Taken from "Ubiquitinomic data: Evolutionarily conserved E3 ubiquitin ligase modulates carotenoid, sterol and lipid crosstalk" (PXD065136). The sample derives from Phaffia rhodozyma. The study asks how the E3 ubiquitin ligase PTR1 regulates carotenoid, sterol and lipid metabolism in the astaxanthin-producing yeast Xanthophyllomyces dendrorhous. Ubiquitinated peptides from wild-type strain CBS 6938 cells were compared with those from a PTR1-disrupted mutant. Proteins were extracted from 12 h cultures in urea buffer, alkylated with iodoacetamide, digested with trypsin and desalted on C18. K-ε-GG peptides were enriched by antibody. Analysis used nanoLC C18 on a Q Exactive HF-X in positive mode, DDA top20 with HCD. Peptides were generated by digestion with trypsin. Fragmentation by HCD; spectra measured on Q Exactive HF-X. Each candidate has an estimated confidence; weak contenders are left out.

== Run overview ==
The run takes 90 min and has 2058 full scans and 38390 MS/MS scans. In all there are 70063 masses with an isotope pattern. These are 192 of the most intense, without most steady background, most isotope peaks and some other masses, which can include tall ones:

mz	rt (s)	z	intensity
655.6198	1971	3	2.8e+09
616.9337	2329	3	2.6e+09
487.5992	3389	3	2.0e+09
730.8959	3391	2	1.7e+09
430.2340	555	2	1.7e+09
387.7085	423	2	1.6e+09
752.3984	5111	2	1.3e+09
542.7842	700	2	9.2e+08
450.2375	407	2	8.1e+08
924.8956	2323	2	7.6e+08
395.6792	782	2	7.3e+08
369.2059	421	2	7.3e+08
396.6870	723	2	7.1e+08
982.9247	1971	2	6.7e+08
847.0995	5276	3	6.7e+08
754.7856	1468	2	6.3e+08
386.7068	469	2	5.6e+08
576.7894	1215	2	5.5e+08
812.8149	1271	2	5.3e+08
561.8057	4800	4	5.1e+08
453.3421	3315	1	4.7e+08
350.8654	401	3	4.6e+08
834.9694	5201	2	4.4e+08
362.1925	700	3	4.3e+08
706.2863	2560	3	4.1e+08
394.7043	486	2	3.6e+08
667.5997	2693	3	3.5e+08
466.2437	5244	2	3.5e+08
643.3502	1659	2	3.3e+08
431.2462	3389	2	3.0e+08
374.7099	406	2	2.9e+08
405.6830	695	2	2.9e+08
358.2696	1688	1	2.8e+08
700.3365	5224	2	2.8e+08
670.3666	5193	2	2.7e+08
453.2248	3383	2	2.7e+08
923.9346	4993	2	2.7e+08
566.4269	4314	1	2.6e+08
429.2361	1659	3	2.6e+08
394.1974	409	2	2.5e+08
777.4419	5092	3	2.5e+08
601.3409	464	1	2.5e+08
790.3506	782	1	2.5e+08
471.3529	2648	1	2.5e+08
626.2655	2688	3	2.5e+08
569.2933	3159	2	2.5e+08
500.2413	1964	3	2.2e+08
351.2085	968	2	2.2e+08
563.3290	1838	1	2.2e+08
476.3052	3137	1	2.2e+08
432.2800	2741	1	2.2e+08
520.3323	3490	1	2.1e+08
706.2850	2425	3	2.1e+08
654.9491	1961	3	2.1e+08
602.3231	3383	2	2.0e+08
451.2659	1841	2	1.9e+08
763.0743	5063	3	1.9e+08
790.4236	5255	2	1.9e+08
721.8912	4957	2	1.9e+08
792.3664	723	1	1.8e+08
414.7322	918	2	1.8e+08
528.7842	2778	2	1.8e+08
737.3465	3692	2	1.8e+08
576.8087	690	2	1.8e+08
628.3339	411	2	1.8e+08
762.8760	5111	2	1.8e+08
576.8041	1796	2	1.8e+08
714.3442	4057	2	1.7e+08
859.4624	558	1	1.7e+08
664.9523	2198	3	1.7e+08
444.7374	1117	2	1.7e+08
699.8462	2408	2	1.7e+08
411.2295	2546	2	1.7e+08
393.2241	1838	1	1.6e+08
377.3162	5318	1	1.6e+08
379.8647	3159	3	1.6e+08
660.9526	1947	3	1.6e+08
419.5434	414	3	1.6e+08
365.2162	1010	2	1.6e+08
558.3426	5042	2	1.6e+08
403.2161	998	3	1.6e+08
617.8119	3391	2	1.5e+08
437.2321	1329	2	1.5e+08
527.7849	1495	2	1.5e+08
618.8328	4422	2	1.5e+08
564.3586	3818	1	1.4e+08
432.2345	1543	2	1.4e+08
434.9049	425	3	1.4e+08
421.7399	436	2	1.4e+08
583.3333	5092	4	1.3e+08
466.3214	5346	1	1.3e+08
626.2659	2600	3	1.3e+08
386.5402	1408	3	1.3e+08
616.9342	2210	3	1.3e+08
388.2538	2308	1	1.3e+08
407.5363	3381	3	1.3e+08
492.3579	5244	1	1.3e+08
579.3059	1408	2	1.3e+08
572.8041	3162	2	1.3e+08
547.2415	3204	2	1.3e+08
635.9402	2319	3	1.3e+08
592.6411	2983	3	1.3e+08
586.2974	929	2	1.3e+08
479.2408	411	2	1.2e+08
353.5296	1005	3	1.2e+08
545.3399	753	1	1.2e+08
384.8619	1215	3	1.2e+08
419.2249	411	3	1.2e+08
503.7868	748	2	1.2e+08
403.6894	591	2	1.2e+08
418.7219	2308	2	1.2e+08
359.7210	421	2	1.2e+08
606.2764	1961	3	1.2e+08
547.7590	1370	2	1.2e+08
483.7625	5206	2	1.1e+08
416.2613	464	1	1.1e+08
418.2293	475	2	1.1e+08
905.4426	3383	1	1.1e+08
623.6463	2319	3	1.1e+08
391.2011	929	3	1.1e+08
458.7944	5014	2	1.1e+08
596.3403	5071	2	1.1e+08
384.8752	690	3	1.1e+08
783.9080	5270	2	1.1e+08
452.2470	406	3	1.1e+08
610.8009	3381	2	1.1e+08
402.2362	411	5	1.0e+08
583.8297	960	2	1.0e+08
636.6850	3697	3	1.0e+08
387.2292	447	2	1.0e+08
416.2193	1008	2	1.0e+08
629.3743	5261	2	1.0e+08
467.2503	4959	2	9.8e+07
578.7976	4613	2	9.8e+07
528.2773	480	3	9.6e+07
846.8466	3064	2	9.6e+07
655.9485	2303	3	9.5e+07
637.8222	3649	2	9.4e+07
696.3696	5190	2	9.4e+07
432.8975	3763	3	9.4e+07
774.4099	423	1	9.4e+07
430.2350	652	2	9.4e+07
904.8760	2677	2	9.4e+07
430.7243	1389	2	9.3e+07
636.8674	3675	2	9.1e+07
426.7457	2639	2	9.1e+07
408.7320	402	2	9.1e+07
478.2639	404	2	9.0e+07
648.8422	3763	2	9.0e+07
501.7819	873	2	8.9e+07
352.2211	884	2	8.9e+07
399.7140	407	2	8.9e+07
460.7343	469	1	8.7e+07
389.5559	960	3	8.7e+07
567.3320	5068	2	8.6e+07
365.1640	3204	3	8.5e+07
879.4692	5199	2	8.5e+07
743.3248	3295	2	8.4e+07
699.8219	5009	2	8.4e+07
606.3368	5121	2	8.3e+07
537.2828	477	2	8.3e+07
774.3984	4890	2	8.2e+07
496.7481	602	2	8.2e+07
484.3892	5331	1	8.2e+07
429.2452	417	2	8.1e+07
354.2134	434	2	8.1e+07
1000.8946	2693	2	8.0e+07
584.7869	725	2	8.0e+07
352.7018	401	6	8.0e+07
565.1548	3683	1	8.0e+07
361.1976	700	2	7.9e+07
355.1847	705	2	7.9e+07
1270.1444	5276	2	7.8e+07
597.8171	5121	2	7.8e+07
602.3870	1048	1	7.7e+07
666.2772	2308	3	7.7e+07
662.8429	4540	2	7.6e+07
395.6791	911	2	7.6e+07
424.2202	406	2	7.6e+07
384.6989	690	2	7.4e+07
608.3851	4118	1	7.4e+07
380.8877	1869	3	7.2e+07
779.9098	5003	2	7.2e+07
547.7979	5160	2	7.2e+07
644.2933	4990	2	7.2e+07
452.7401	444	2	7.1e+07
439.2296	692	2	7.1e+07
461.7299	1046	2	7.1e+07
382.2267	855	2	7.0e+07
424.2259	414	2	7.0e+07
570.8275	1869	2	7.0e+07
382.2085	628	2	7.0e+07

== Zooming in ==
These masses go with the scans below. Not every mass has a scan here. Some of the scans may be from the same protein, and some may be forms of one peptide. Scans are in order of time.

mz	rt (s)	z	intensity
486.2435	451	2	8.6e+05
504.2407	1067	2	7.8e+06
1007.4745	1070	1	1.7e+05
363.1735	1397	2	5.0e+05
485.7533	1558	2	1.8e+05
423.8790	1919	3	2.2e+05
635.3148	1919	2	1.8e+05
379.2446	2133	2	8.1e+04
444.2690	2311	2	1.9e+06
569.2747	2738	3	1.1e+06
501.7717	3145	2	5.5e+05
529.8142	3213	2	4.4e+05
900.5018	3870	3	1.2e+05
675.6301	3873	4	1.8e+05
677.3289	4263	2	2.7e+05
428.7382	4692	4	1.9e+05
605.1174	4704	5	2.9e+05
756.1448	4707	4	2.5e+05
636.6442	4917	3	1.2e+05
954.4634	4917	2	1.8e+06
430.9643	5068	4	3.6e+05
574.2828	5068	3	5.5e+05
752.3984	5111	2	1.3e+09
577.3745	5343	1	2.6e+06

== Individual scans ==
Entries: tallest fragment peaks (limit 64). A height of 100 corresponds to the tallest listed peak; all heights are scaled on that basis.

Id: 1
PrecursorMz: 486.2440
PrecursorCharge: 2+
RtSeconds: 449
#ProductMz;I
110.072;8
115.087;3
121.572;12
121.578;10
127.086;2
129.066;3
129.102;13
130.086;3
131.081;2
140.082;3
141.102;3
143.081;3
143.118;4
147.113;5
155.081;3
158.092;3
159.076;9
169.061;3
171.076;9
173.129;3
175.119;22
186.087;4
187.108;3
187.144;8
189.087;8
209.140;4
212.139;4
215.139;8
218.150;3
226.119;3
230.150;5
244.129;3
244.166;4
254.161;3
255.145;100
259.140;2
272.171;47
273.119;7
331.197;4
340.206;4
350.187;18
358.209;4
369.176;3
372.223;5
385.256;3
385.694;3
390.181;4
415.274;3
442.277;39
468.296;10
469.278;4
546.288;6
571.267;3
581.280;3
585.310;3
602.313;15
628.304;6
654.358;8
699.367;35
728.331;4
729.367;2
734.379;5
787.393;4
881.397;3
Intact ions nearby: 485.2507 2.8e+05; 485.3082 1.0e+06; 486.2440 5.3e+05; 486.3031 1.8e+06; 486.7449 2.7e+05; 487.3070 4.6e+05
Call: TGNPPSSPSK
Confidence in the match: very high, 98%
Runners-up: none found
Fragment annotation: 129.102 -> y1-H2O | 130.086 -> y1-NH3 | 131.081 -> a2 | 147.113 -> y1 | 159.076 -> b2 | 244.129 -> y5-H2O²⁺ | 273.119 -> b3 | 331.197 -> y3 | 350.187 -> y7²⁺ | 602.313 -> y6 | 699.367 -> y7

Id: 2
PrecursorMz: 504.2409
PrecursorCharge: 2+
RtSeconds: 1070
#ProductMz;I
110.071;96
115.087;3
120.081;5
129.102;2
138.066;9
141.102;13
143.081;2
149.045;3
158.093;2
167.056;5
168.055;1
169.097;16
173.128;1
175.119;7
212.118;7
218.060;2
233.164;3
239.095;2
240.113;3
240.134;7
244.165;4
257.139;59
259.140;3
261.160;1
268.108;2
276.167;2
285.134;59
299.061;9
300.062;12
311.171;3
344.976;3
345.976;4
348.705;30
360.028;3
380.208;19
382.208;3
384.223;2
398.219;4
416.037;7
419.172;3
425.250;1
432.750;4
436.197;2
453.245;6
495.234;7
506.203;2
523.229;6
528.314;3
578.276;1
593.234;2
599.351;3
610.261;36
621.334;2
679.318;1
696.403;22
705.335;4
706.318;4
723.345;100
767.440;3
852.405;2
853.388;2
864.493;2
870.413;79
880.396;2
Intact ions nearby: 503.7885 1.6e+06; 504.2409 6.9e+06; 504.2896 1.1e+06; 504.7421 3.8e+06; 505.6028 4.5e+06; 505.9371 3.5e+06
Call: HFLSSC(cam)TR
Confidence in the match: very high, 99%
Runners-up: none found
Fragment annotation: 110.071 -> H immonium | 120.081 -> F immonium | 158.093 -> y1-NH3 | 175.119 -> y1 | 233.164 -> int FL-CO | 257.139 -> a2 | 259.140 -> y2-NH3 | 261.160 -> int FL | 276.167 -> y2 | 285.134 -> b2 | 380.208 -> b3-H2O | 398.219 -> b3 | 419.172 -> y3-NH3 | 436.197 -> y3 | 495.234 -> precursor-H2O²⁺ | 506.203 -> y4-NH3 | 523.229 -> y4 | 593.234 -> y5-NH3 | 610.261 -> y5 | 705.335 -> y6-H2O | 706.318 -> y6-NH3 | 723.345 -> y6 | 852.405 -> y7-H2O | 853.388 -> y7-NH3 | 870.413 -> y7
Probably co-isolated: AAPAPAAAAAPK/2 at m/z 503.79, with 143.081 -> b2 | 240.134 -> b3 | 244.165 -> y2 | 311.171 -> b4 | 528.314 -> y6 | 599.351 -> y7 | 621.334 -> b8 | 696.403 -> y8 | 767.440 -> y9 | 864.493 -> y10

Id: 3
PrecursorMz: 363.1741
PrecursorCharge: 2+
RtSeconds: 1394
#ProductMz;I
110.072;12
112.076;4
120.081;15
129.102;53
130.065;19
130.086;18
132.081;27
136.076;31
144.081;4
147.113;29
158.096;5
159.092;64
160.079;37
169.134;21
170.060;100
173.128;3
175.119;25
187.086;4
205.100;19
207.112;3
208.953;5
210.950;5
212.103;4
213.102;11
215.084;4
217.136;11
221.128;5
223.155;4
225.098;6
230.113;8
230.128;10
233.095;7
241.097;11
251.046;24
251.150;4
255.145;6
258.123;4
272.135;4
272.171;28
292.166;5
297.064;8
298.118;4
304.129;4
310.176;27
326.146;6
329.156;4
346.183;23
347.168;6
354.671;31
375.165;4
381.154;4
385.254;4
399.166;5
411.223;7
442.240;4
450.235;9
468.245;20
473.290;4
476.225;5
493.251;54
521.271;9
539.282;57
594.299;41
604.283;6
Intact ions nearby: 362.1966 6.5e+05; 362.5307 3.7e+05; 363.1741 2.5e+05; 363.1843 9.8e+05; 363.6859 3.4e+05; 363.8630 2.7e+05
Call: unknown

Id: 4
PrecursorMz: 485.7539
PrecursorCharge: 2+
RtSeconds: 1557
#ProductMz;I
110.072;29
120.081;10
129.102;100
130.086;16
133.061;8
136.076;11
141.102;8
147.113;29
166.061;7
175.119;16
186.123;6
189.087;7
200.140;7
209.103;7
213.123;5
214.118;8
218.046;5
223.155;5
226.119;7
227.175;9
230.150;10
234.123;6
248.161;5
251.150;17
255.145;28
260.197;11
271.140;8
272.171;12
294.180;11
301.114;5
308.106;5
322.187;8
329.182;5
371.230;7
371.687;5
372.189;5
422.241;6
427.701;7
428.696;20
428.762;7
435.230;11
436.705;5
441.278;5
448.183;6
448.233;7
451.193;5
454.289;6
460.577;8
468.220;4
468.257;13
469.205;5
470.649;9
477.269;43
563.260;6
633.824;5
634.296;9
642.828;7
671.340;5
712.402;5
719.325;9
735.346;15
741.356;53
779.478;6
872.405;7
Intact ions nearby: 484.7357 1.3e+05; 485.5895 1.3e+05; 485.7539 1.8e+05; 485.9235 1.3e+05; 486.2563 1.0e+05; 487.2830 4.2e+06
Call: TKGNEFFK
Confidence in the match: high, 95%
Runners-up: none found
Fragment annotation: 120.081 -> F immonium | 129.102 -> y1-H2O | 130.086 -> y1-NH3 | 147.113 -> y1 | 213.123 -> b2-NH3 | 230.150 -> b2 | 294.180 -> y2 | 435.230 -> y7²⁺ | 741.356 -> y6

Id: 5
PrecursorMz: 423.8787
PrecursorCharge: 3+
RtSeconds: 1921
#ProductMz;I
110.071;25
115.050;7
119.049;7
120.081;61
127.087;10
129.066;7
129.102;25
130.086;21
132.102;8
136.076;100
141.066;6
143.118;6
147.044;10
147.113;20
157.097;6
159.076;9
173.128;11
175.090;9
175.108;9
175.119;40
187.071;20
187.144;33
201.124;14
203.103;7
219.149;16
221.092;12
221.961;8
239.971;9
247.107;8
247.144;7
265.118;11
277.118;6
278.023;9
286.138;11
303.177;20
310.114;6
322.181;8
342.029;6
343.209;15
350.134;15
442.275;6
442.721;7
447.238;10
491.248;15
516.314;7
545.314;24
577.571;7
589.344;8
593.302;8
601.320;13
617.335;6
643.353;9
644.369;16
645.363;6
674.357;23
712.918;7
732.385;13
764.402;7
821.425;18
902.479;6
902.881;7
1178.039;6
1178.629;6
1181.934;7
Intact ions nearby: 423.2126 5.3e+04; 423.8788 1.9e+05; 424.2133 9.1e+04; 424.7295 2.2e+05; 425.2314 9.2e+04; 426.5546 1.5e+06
Call: YGEVFEK(gg)QR
Confidence in the match: very high, 99%
Runners-up: none found
Fragment annotation: 120.081 -> F immonium | 136.076 -> Y immonium | 175.119 -> y1 | 221.092 -> b2 | 286.138 -> int GEV | 303.177 -> y2 | 350.134 -> b3 | 545.314 -> y3 | 674.357 -> y4 | 821.425 -> y5 | 902.479 -> y6-H2O

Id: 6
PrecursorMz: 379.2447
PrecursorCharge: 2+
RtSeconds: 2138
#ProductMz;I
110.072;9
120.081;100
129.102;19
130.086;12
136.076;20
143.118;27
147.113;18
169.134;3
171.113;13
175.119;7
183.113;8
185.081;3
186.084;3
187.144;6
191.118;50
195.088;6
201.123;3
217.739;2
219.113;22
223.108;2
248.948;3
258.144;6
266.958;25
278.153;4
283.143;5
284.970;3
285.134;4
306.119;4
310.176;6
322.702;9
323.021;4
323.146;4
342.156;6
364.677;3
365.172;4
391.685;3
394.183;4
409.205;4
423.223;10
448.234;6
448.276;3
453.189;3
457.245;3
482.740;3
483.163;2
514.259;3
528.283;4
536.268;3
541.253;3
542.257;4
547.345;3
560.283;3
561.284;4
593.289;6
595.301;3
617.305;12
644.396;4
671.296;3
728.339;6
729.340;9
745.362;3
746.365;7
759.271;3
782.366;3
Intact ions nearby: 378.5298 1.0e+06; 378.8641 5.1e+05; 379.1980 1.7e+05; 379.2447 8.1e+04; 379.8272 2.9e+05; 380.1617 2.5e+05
Call: LPVTISK
Confidence in the match: high, 90%
Runners-up: none found
Fragment annotation: 129.102 -> y1-H2O | 130.086 -> y1-NH3 | 147.113 -> y1 | 322.702 -> y6²⁺ | 448.276 -> y4 | 547.345 -> y5 | 644.396 -> y6
Probably co-isolated: VAFAQGHFEK/3 at m/z 378.53, with 171.113 -> b2 | 423.223 -> y3 | 560.283 -> y4 | 617.305 -> y5 | 745.362 -> y6

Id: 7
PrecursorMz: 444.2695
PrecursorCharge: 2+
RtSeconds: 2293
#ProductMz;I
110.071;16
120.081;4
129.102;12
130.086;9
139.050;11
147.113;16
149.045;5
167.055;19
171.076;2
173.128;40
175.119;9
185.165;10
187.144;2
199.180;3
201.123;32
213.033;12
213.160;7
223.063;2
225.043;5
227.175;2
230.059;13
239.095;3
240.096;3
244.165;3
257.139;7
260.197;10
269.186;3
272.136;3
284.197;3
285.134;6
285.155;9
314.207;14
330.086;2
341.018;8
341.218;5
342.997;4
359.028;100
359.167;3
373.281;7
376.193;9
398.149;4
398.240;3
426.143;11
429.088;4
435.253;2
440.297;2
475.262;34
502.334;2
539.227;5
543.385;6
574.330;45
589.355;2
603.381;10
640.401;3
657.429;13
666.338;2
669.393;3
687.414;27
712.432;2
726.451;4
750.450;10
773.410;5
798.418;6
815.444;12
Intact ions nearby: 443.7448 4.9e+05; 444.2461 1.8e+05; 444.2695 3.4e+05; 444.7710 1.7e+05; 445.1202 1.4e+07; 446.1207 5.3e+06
Call: SLIVVSNR
Confidence in the match: very high, 99%
Runners-up: none found
Fragment annotation: 173.128 -> a2 | 175.119 -> y1 | 201.123 -> b2 | 272.136 -> y2-NH3 | 314.207 -> b3 | 359.167 -> y3-NH3 | 376.193 -> y3 | 475.262 -> y4 | 574.330 -> y5 | 687.414 -> y6

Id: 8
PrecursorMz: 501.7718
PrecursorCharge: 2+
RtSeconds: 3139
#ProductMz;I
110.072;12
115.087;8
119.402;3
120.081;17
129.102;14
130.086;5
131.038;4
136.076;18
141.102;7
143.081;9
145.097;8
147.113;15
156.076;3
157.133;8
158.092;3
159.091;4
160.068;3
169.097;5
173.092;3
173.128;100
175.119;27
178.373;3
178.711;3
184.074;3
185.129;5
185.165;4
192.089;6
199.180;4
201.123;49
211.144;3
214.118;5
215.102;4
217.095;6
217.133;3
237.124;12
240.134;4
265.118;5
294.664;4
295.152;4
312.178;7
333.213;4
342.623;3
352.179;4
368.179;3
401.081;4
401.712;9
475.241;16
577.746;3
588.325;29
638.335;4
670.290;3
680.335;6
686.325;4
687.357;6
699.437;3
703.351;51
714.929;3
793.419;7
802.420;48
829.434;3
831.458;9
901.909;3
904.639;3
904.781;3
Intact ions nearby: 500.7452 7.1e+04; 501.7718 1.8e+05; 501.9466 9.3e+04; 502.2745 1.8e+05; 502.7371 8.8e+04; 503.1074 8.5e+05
Call: SLVDLYHR
Confidence in the match: very high, 99%
Runners-up: none found
Fragment annotation: 110.072 -> H immonium | 136.076 -> Y immonium | 158.092 -> y1-NH3 | 173.128 -> a2 | 175.119 -> y1 | 201.123 -> b2 | 215.102 -> int VD | 294.664 -> y4²⁺ | 295.152 -> y2-NH3 | 312.178 -> y2 | 352.179 -> y5²⁺ | 401.712 -> y6²⁺ | 475.241 -> y3 | 588.325 -> y4 | 686.325 -> y5-NH3 | 703.351 -> y5 | 802.420 -> y6

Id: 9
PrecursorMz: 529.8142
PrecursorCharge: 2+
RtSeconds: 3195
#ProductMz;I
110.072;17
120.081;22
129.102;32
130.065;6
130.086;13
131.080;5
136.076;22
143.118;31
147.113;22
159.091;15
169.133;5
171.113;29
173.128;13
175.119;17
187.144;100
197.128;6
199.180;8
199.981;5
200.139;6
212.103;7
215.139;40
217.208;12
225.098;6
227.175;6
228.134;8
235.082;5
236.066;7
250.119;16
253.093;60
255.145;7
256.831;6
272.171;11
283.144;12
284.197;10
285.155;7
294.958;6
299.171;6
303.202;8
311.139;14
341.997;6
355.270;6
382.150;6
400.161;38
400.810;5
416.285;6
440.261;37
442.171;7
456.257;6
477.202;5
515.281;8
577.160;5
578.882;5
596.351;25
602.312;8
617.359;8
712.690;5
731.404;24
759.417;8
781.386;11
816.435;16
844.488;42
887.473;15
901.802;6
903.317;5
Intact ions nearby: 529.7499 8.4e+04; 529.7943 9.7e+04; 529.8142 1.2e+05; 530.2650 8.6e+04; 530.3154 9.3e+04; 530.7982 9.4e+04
Call: TLLNNSGVLK
Confidence in the match: very high, 99%
Runners-up: none found
Fragment annotation: 129.102 -> y1-H2O | 130.086 -> y1-NH3 | 147.113 -> y1 | 187.144 -> a2 | 197.128 -> b2-H2O | 215.139 -> b2 | 416.285 -> y4 | 617.359 -> y6 | 731.404 -> y7 | 844.488 -> y8
Probably co-isolated: GLAGYGVPAPR/2 at m/z 529.29, with 171.113 -> b2 | 175.119 -> y1 | 272.171 -> y2 | 299.171 -> b4 | 440.261 -> y4 | 596.351 -> y6 | 759.417 -> y7 | 816.435 -> y8 | 887.473 -> y9

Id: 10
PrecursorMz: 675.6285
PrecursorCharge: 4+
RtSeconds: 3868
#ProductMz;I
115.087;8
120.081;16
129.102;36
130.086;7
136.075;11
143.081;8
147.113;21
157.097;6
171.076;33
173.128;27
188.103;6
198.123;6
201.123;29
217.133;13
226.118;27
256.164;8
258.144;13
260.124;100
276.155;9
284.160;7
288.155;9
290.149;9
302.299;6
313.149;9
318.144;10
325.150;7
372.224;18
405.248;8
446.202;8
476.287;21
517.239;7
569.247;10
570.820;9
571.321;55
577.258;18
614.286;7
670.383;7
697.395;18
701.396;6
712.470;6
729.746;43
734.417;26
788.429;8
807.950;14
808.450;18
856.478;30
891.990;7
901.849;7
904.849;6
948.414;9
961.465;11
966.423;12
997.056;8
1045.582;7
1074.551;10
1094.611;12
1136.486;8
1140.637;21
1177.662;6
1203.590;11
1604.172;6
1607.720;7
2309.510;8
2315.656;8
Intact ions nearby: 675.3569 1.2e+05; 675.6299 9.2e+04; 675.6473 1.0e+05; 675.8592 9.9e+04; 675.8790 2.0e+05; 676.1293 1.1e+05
Call: TVSPQPPPLAPFGAAKPSISQQKPQK
Confidence in the match: very high, 99%
Runners-up: none found
Fragment annotation: 115.087 -> int AA-CO | 120.081 -> F immonium | 129.102 -> y1-H2O | 130.086 -> y1-NH3 | 143.081 -> int AA | 147.113 -> y1 | 173.128 -> a2 | 198.123 -> int PQ-CO | 201.123 -> b2 | 226.118 -> int PQ | 258.144 -> y2-NH3 | 284.160 -> int VSP | 288.155 -> b3 | 313.149 -> int SPQ | 372.224 -> y3 | 405.248 -> int PPPL | 476.287 -> int PPPLA | 570.820 -> y10²⁺ | 571.321 -> y16³⁺ | 670.383 -> y12²⁺ | 697.395 -> y20³⁺ | 729.746 -> y21³⁺ | 734.417 -> y14²⁺ | 807.950 -> y15²⁺ | 808.450 -> y15²⁺ isotope | 856.478 -> y16²⁺ | 891.990 -> y17²⁺ | 997.056 -> y19²⁺ | 1045.582 -> y20²⁺ | 1140.637 -> y10

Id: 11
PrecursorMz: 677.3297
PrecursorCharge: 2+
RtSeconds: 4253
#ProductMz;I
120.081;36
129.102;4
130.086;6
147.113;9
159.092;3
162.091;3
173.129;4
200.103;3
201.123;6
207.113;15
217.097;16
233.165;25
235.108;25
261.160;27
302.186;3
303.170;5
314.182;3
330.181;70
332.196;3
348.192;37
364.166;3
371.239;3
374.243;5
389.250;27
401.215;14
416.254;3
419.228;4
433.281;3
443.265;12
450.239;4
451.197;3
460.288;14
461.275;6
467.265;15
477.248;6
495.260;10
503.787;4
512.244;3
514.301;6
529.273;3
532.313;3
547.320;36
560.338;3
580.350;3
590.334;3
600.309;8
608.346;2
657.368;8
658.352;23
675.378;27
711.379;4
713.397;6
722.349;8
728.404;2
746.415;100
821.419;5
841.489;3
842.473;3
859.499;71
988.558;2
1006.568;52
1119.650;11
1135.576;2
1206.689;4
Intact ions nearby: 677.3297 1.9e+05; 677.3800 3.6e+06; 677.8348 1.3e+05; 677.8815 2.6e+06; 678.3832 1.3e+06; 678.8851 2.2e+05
Call: MSSGGLVSALSGC(cam)K
Confidence in the match: high, 90%
Runners-up: none found
Fragment annotation: 129.102 -> y1-H2O | 130.086 -> y1-NH3 | 147.113 -> y1 | 364.166 -> y3 | 451.197 -> y4 | 722.349 -> y7 | 821.419 -> y8 | 1135.576 -> y12

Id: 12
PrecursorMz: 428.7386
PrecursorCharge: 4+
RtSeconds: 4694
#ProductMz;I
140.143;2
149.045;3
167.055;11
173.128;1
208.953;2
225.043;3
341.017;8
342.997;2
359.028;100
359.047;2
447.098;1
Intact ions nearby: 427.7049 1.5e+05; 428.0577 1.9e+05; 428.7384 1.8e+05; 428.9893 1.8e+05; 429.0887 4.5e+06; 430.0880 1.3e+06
Call: no reliable match

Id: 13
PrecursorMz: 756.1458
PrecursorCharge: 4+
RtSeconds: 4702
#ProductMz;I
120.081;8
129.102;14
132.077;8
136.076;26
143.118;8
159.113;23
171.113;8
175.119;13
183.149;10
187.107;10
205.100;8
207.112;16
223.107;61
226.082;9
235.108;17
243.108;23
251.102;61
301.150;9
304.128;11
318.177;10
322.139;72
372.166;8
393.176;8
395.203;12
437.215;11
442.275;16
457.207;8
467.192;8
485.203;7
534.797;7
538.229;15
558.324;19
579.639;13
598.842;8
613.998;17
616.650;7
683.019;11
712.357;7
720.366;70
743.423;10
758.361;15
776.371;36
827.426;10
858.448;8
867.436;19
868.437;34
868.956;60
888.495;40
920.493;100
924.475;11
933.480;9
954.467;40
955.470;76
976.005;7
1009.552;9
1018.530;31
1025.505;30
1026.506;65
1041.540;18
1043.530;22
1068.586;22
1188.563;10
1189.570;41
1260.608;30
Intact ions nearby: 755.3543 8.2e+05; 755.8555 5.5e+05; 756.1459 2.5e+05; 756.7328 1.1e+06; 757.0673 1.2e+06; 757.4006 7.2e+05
Call: YAHVGTFPIGIEPNQFHEGLQKPSVQK
Confidence in the match: high, 90%
Runners-up: none found
Fragment annotation: 120.081 -> F immonium | 129.102 -> y1-H2O | 136.076 -> Y immonium | 207.112 -> a2 | 235.108 -> b2 | 372.166 -> b3 | 437.215 -> b8²⁺ | 558.324 -> y5 | 579.639 -> y15³⁺ | 758.361 -> b7-H2O | 776.371 -> b7 | 868.956 -> y15²⁺ | 924.475 -> y16-H2O²⁺ | 933.480 -> y16²⁺ | 1018.530 -> y18²⁺ | 1043.530 -> b10
Probably co-isolated: SYAYASFPVEGYR/2 at m/z 755.35, with 175.119 -> y1 | 251.102 -> b2 | 322.139 -> b3 | 395.203 -> y3 | 485.203 -> b4 | 720.366 -> y6 | 867.436 -> y7 | 954.467 -> y8 | 1025.505 -> y9 | 1188.563 -> y10

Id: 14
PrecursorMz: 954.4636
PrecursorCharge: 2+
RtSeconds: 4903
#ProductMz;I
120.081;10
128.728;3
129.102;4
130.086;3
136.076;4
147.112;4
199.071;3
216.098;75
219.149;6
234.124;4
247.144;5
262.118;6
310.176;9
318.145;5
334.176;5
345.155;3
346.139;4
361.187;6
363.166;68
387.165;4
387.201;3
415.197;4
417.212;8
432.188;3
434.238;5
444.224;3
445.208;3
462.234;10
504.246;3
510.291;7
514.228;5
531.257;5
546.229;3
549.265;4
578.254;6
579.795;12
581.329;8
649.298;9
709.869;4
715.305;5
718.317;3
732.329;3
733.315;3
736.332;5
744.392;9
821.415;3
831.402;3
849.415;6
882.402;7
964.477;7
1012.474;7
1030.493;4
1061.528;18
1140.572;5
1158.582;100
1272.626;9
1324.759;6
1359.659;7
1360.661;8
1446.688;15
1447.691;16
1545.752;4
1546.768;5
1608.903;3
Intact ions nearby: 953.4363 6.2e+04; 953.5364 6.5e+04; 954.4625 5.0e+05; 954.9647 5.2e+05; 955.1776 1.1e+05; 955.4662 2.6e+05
Call: TNFVSSNPPGYYASLYK
Confidence in the match: very high, 99%
Runners-up: none found
Fragment annotation: 120.081 -> F immonium | 129.102 -> y1-H2O | 130.086 -> y1-NH3 | 136.076 -> Y immonium | 147.112 -> y1 | 199.071 -> b2-NH3 | 216.098 -> b2 | 219.149 -> int FV-CO | 234.124 -> int NF-CO | 247.144 -> int FV | 262.118 -> int NF | 310.176 -> y2 | 318.145 -> int PGY | 334.176 -> int FVS | 345.155 -> b3-H2O | 346.139 -> b3-NH3 | 361.187 -> int NFV | 363.166 -> b3 | 415.197 -> int PPGY | 434.238 -> a4 | 444.224 -> b4-H2O | 445.208 -> b4-NH3 | 462.234 -> b4 | 510.291 -> y4 | 531.257 -> b5-H2O | 549.265 -> b5 | 579.795 -> y10²⁺ | 581.329 -> y5 | 649.298 -> int PPGYYA | 732.329 -> b7-H2O | 733.315 -> b7-NH3 | 744.392 -> y6 | 964.477 -> y8 | 1061.528 -> y9 | 1140.572 -> y10-H2O | 1158.582 -> y10 | 1272.626 -> y11 | 1359.659 -> y12 | 1360.661 -> y12 isotope | 1446.688 -> y13 | 1447.691 -> y13 isotope | 1545.752 -> y14 | 1546.768 -> y14 isotope

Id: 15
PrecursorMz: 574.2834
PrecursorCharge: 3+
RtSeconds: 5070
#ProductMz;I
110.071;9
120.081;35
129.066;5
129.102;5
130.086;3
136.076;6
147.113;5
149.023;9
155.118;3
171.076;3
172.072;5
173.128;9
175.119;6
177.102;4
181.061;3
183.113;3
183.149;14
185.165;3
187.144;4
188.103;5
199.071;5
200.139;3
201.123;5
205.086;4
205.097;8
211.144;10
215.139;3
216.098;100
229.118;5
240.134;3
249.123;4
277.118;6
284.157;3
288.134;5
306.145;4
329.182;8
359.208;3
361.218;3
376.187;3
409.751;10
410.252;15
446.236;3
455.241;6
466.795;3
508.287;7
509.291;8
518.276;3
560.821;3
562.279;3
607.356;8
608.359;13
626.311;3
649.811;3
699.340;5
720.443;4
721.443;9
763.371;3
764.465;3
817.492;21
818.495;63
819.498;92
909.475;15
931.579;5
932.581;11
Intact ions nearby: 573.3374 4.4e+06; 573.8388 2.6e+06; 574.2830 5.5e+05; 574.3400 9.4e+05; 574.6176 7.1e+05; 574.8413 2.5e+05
Call: FGTVEFMPIHFMHK
Confidence in the match: high, 90%
Runners-up: none found
Fragment annotation: 110.071 -> H immonium | 120.081 -> F immonium | 129.102 -> y1-H2O | 130.086 -> y1-NH3 | 147.113 -> y1 | 177.102 -> a2 | 205.097 -> b2 | 288.134 -> b3-H2O | 306.145 -> b3 | 455.241 -> y7²⁺ | 562.279 -> y4 | 649.811 -> y10-H2O²⁺ | 699.340 -> y5 | 909.475 -> y7
Probably co-isolated: TNLPIVFSVR/2 at m/z 573.34, with 175.119 -> y1 | 216.098 -> b2 | 329.182 -> b3 | 361.218 -> y3 | 508.287 -> y4 | 607.356 -> y5 | 720.443 -> y6 | 817.492 -> y7

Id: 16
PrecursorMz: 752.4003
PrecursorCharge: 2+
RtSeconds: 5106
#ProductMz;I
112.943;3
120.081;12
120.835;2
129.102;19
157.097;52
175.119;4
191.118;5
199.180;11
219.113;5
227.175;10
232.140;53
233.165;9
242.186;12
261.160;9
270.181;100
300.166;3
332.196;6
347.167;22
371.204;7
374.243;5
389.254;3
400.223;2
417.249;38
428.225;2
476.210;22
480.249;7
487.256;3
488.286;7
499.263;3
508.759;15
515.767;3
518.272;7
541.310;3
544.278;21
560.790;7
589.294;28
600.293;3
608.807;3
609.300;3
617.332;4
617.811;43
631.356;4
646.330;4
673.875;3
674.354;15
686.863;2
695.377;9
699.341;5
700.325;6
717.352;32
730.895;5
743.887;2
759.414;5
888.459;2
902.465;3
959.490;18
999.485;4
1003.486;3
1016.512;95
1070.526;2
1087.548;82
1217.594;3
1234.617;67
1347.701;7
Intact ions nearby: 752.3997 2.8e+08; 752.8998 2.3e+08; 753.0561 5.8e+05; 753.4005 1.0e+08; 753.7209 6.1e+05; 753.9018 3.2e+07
Call: no reliable match

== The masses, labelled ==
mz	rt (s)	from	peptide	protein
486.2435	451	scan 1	TGNPPSSPSK	non-specific serine/threonine protein kinase (A0A0F7ST16)
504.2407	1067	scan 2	HFLSSC(cam)TR	alpha,alpha-trehalose-phosphate synthase (UDP-forming) (A0A0F7SU38)
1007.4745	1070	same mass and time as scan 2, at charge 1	HFLSSC(cam)TR	alpha,alpha-trehalose-phosphate synthase (UDP-forming) (A0A0F7SU38)
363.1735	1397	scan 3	not assigned	-
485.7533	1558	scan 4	TKGNEFFK	Auxilin-like protein and related proteins containing DnaJ domain (A0A0F7SK25)
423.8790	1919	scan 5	YGEVFEK(gg)QR	non-specific serine/threonine protein kinase (A0A0F7ST16)
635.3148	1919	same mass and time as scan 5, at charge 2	YGEVFEK(gg)QR	non-specific serine/threonine protein kinase (A0A0F7ST16)
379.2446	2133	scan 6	LPVTISK	alpha,alpha-trehalose-phosphate synthase (UDP-forming) (A0A0F7SU38)
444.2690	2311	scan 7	SLIVVSNR	alpha,alpha-trehalose-phosphate synthase (UDP-forming) (A0A0F7SU38)
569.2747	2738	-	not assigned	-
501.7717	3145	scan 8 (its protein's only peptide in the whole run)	SLVDLYHR	Bluf domain protein (A0A0F7SY49) (rests on one peptide)
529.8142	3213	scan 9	TLLNNSGVLK	non-specific serine/threonine protein kinase (A0A0F7ST16)
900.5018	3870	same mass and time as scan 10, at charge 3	TVSPQPPPLAPFGAAKPSISQQKPQK	Auxilin-like protein and related proteins containing DnaJ domain (A0A0F7SK25)
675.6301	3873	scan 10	TVSPQPPPLAPFGAAKPSISQQKPQK	Auxilin-like protein and related proteins containing DnaJ domain (A0A0F7SK25)
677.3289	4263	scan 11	MSSGGLVSALSGC(cam)K	alpha,alpha-trehalose-phosphate synthase (UDP-forming) (A0A0F7SU38)
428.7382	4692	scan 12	not assigned	-
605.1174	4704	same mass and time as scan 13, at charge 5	YAHVGTFPIGIEPNQFHEGLQKPSVQK	alpha,alpha-trehalose-phosphate synthase (UDP-forming) (A0A0F7SU38)
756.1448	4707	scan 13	YAHVGTFPIGIEPNQFHEGLQKPSVQK	alpha,alpha-trehalose-phosphate synthase (UDP-forming) (A0A0F7SU38)
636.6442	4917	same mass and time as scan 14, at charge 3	TNFVSSNPPGYYASLYK	1-(5-phosphoribosyl)-5-[(5-phosphoribosylamino)methylideneamino] imidazole-4-carboxamide isomerase (A0A0F7SSE6)
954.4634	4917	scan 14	TNFVSSNPPGYYASLYK	1-(5-phosphoribosyl)-5-[(5-phosphoribosylamino)methylideneamino] imidazole-4-carboxamide isomerase (A0A0F7SSE6)
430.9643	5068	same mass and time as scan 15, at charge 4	FGTVEFMPIHFMHK	alpha,alpha-trehalose-phosphate synthase (UDP-forming) (A0A0F7SU38)
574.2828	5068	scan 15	FGTVEFMPIHFMHK	alpha,alpha-trehalose-phosphate synthase (UDP-forming) (A0A0F7SU38)
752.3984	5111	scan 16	not assigned	-
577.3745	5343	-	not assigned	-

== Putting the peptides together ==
- Scans 1, 5 and 9: 3 peptides of non-specific serine/threonine protein kinase (A0A0F7ST16, Phaffia rhodozyma). These scans cover residues 28-37, 341-350 and 594-602 of its 650 residues.
- Scans 2, 6, 7, 11, 13 and 15: 6 peptides of alpha,alpha-trehalose-phosphate synthase (UDP-forming) (A0A0F7SU38, Phaffia rhodozyma). These scans cover residues 10-24, 34-47, 259-266, 283-309 and 391-404 of its 539 residues.
- Scans 4 and 10: 2 peptides of Auxilin-like protein and related proteins containing DnaJ domain (A0A0F7SK25, Phaffia rhodozyma). These scans cover residues 49-74 and 644-651 of its 941 residues.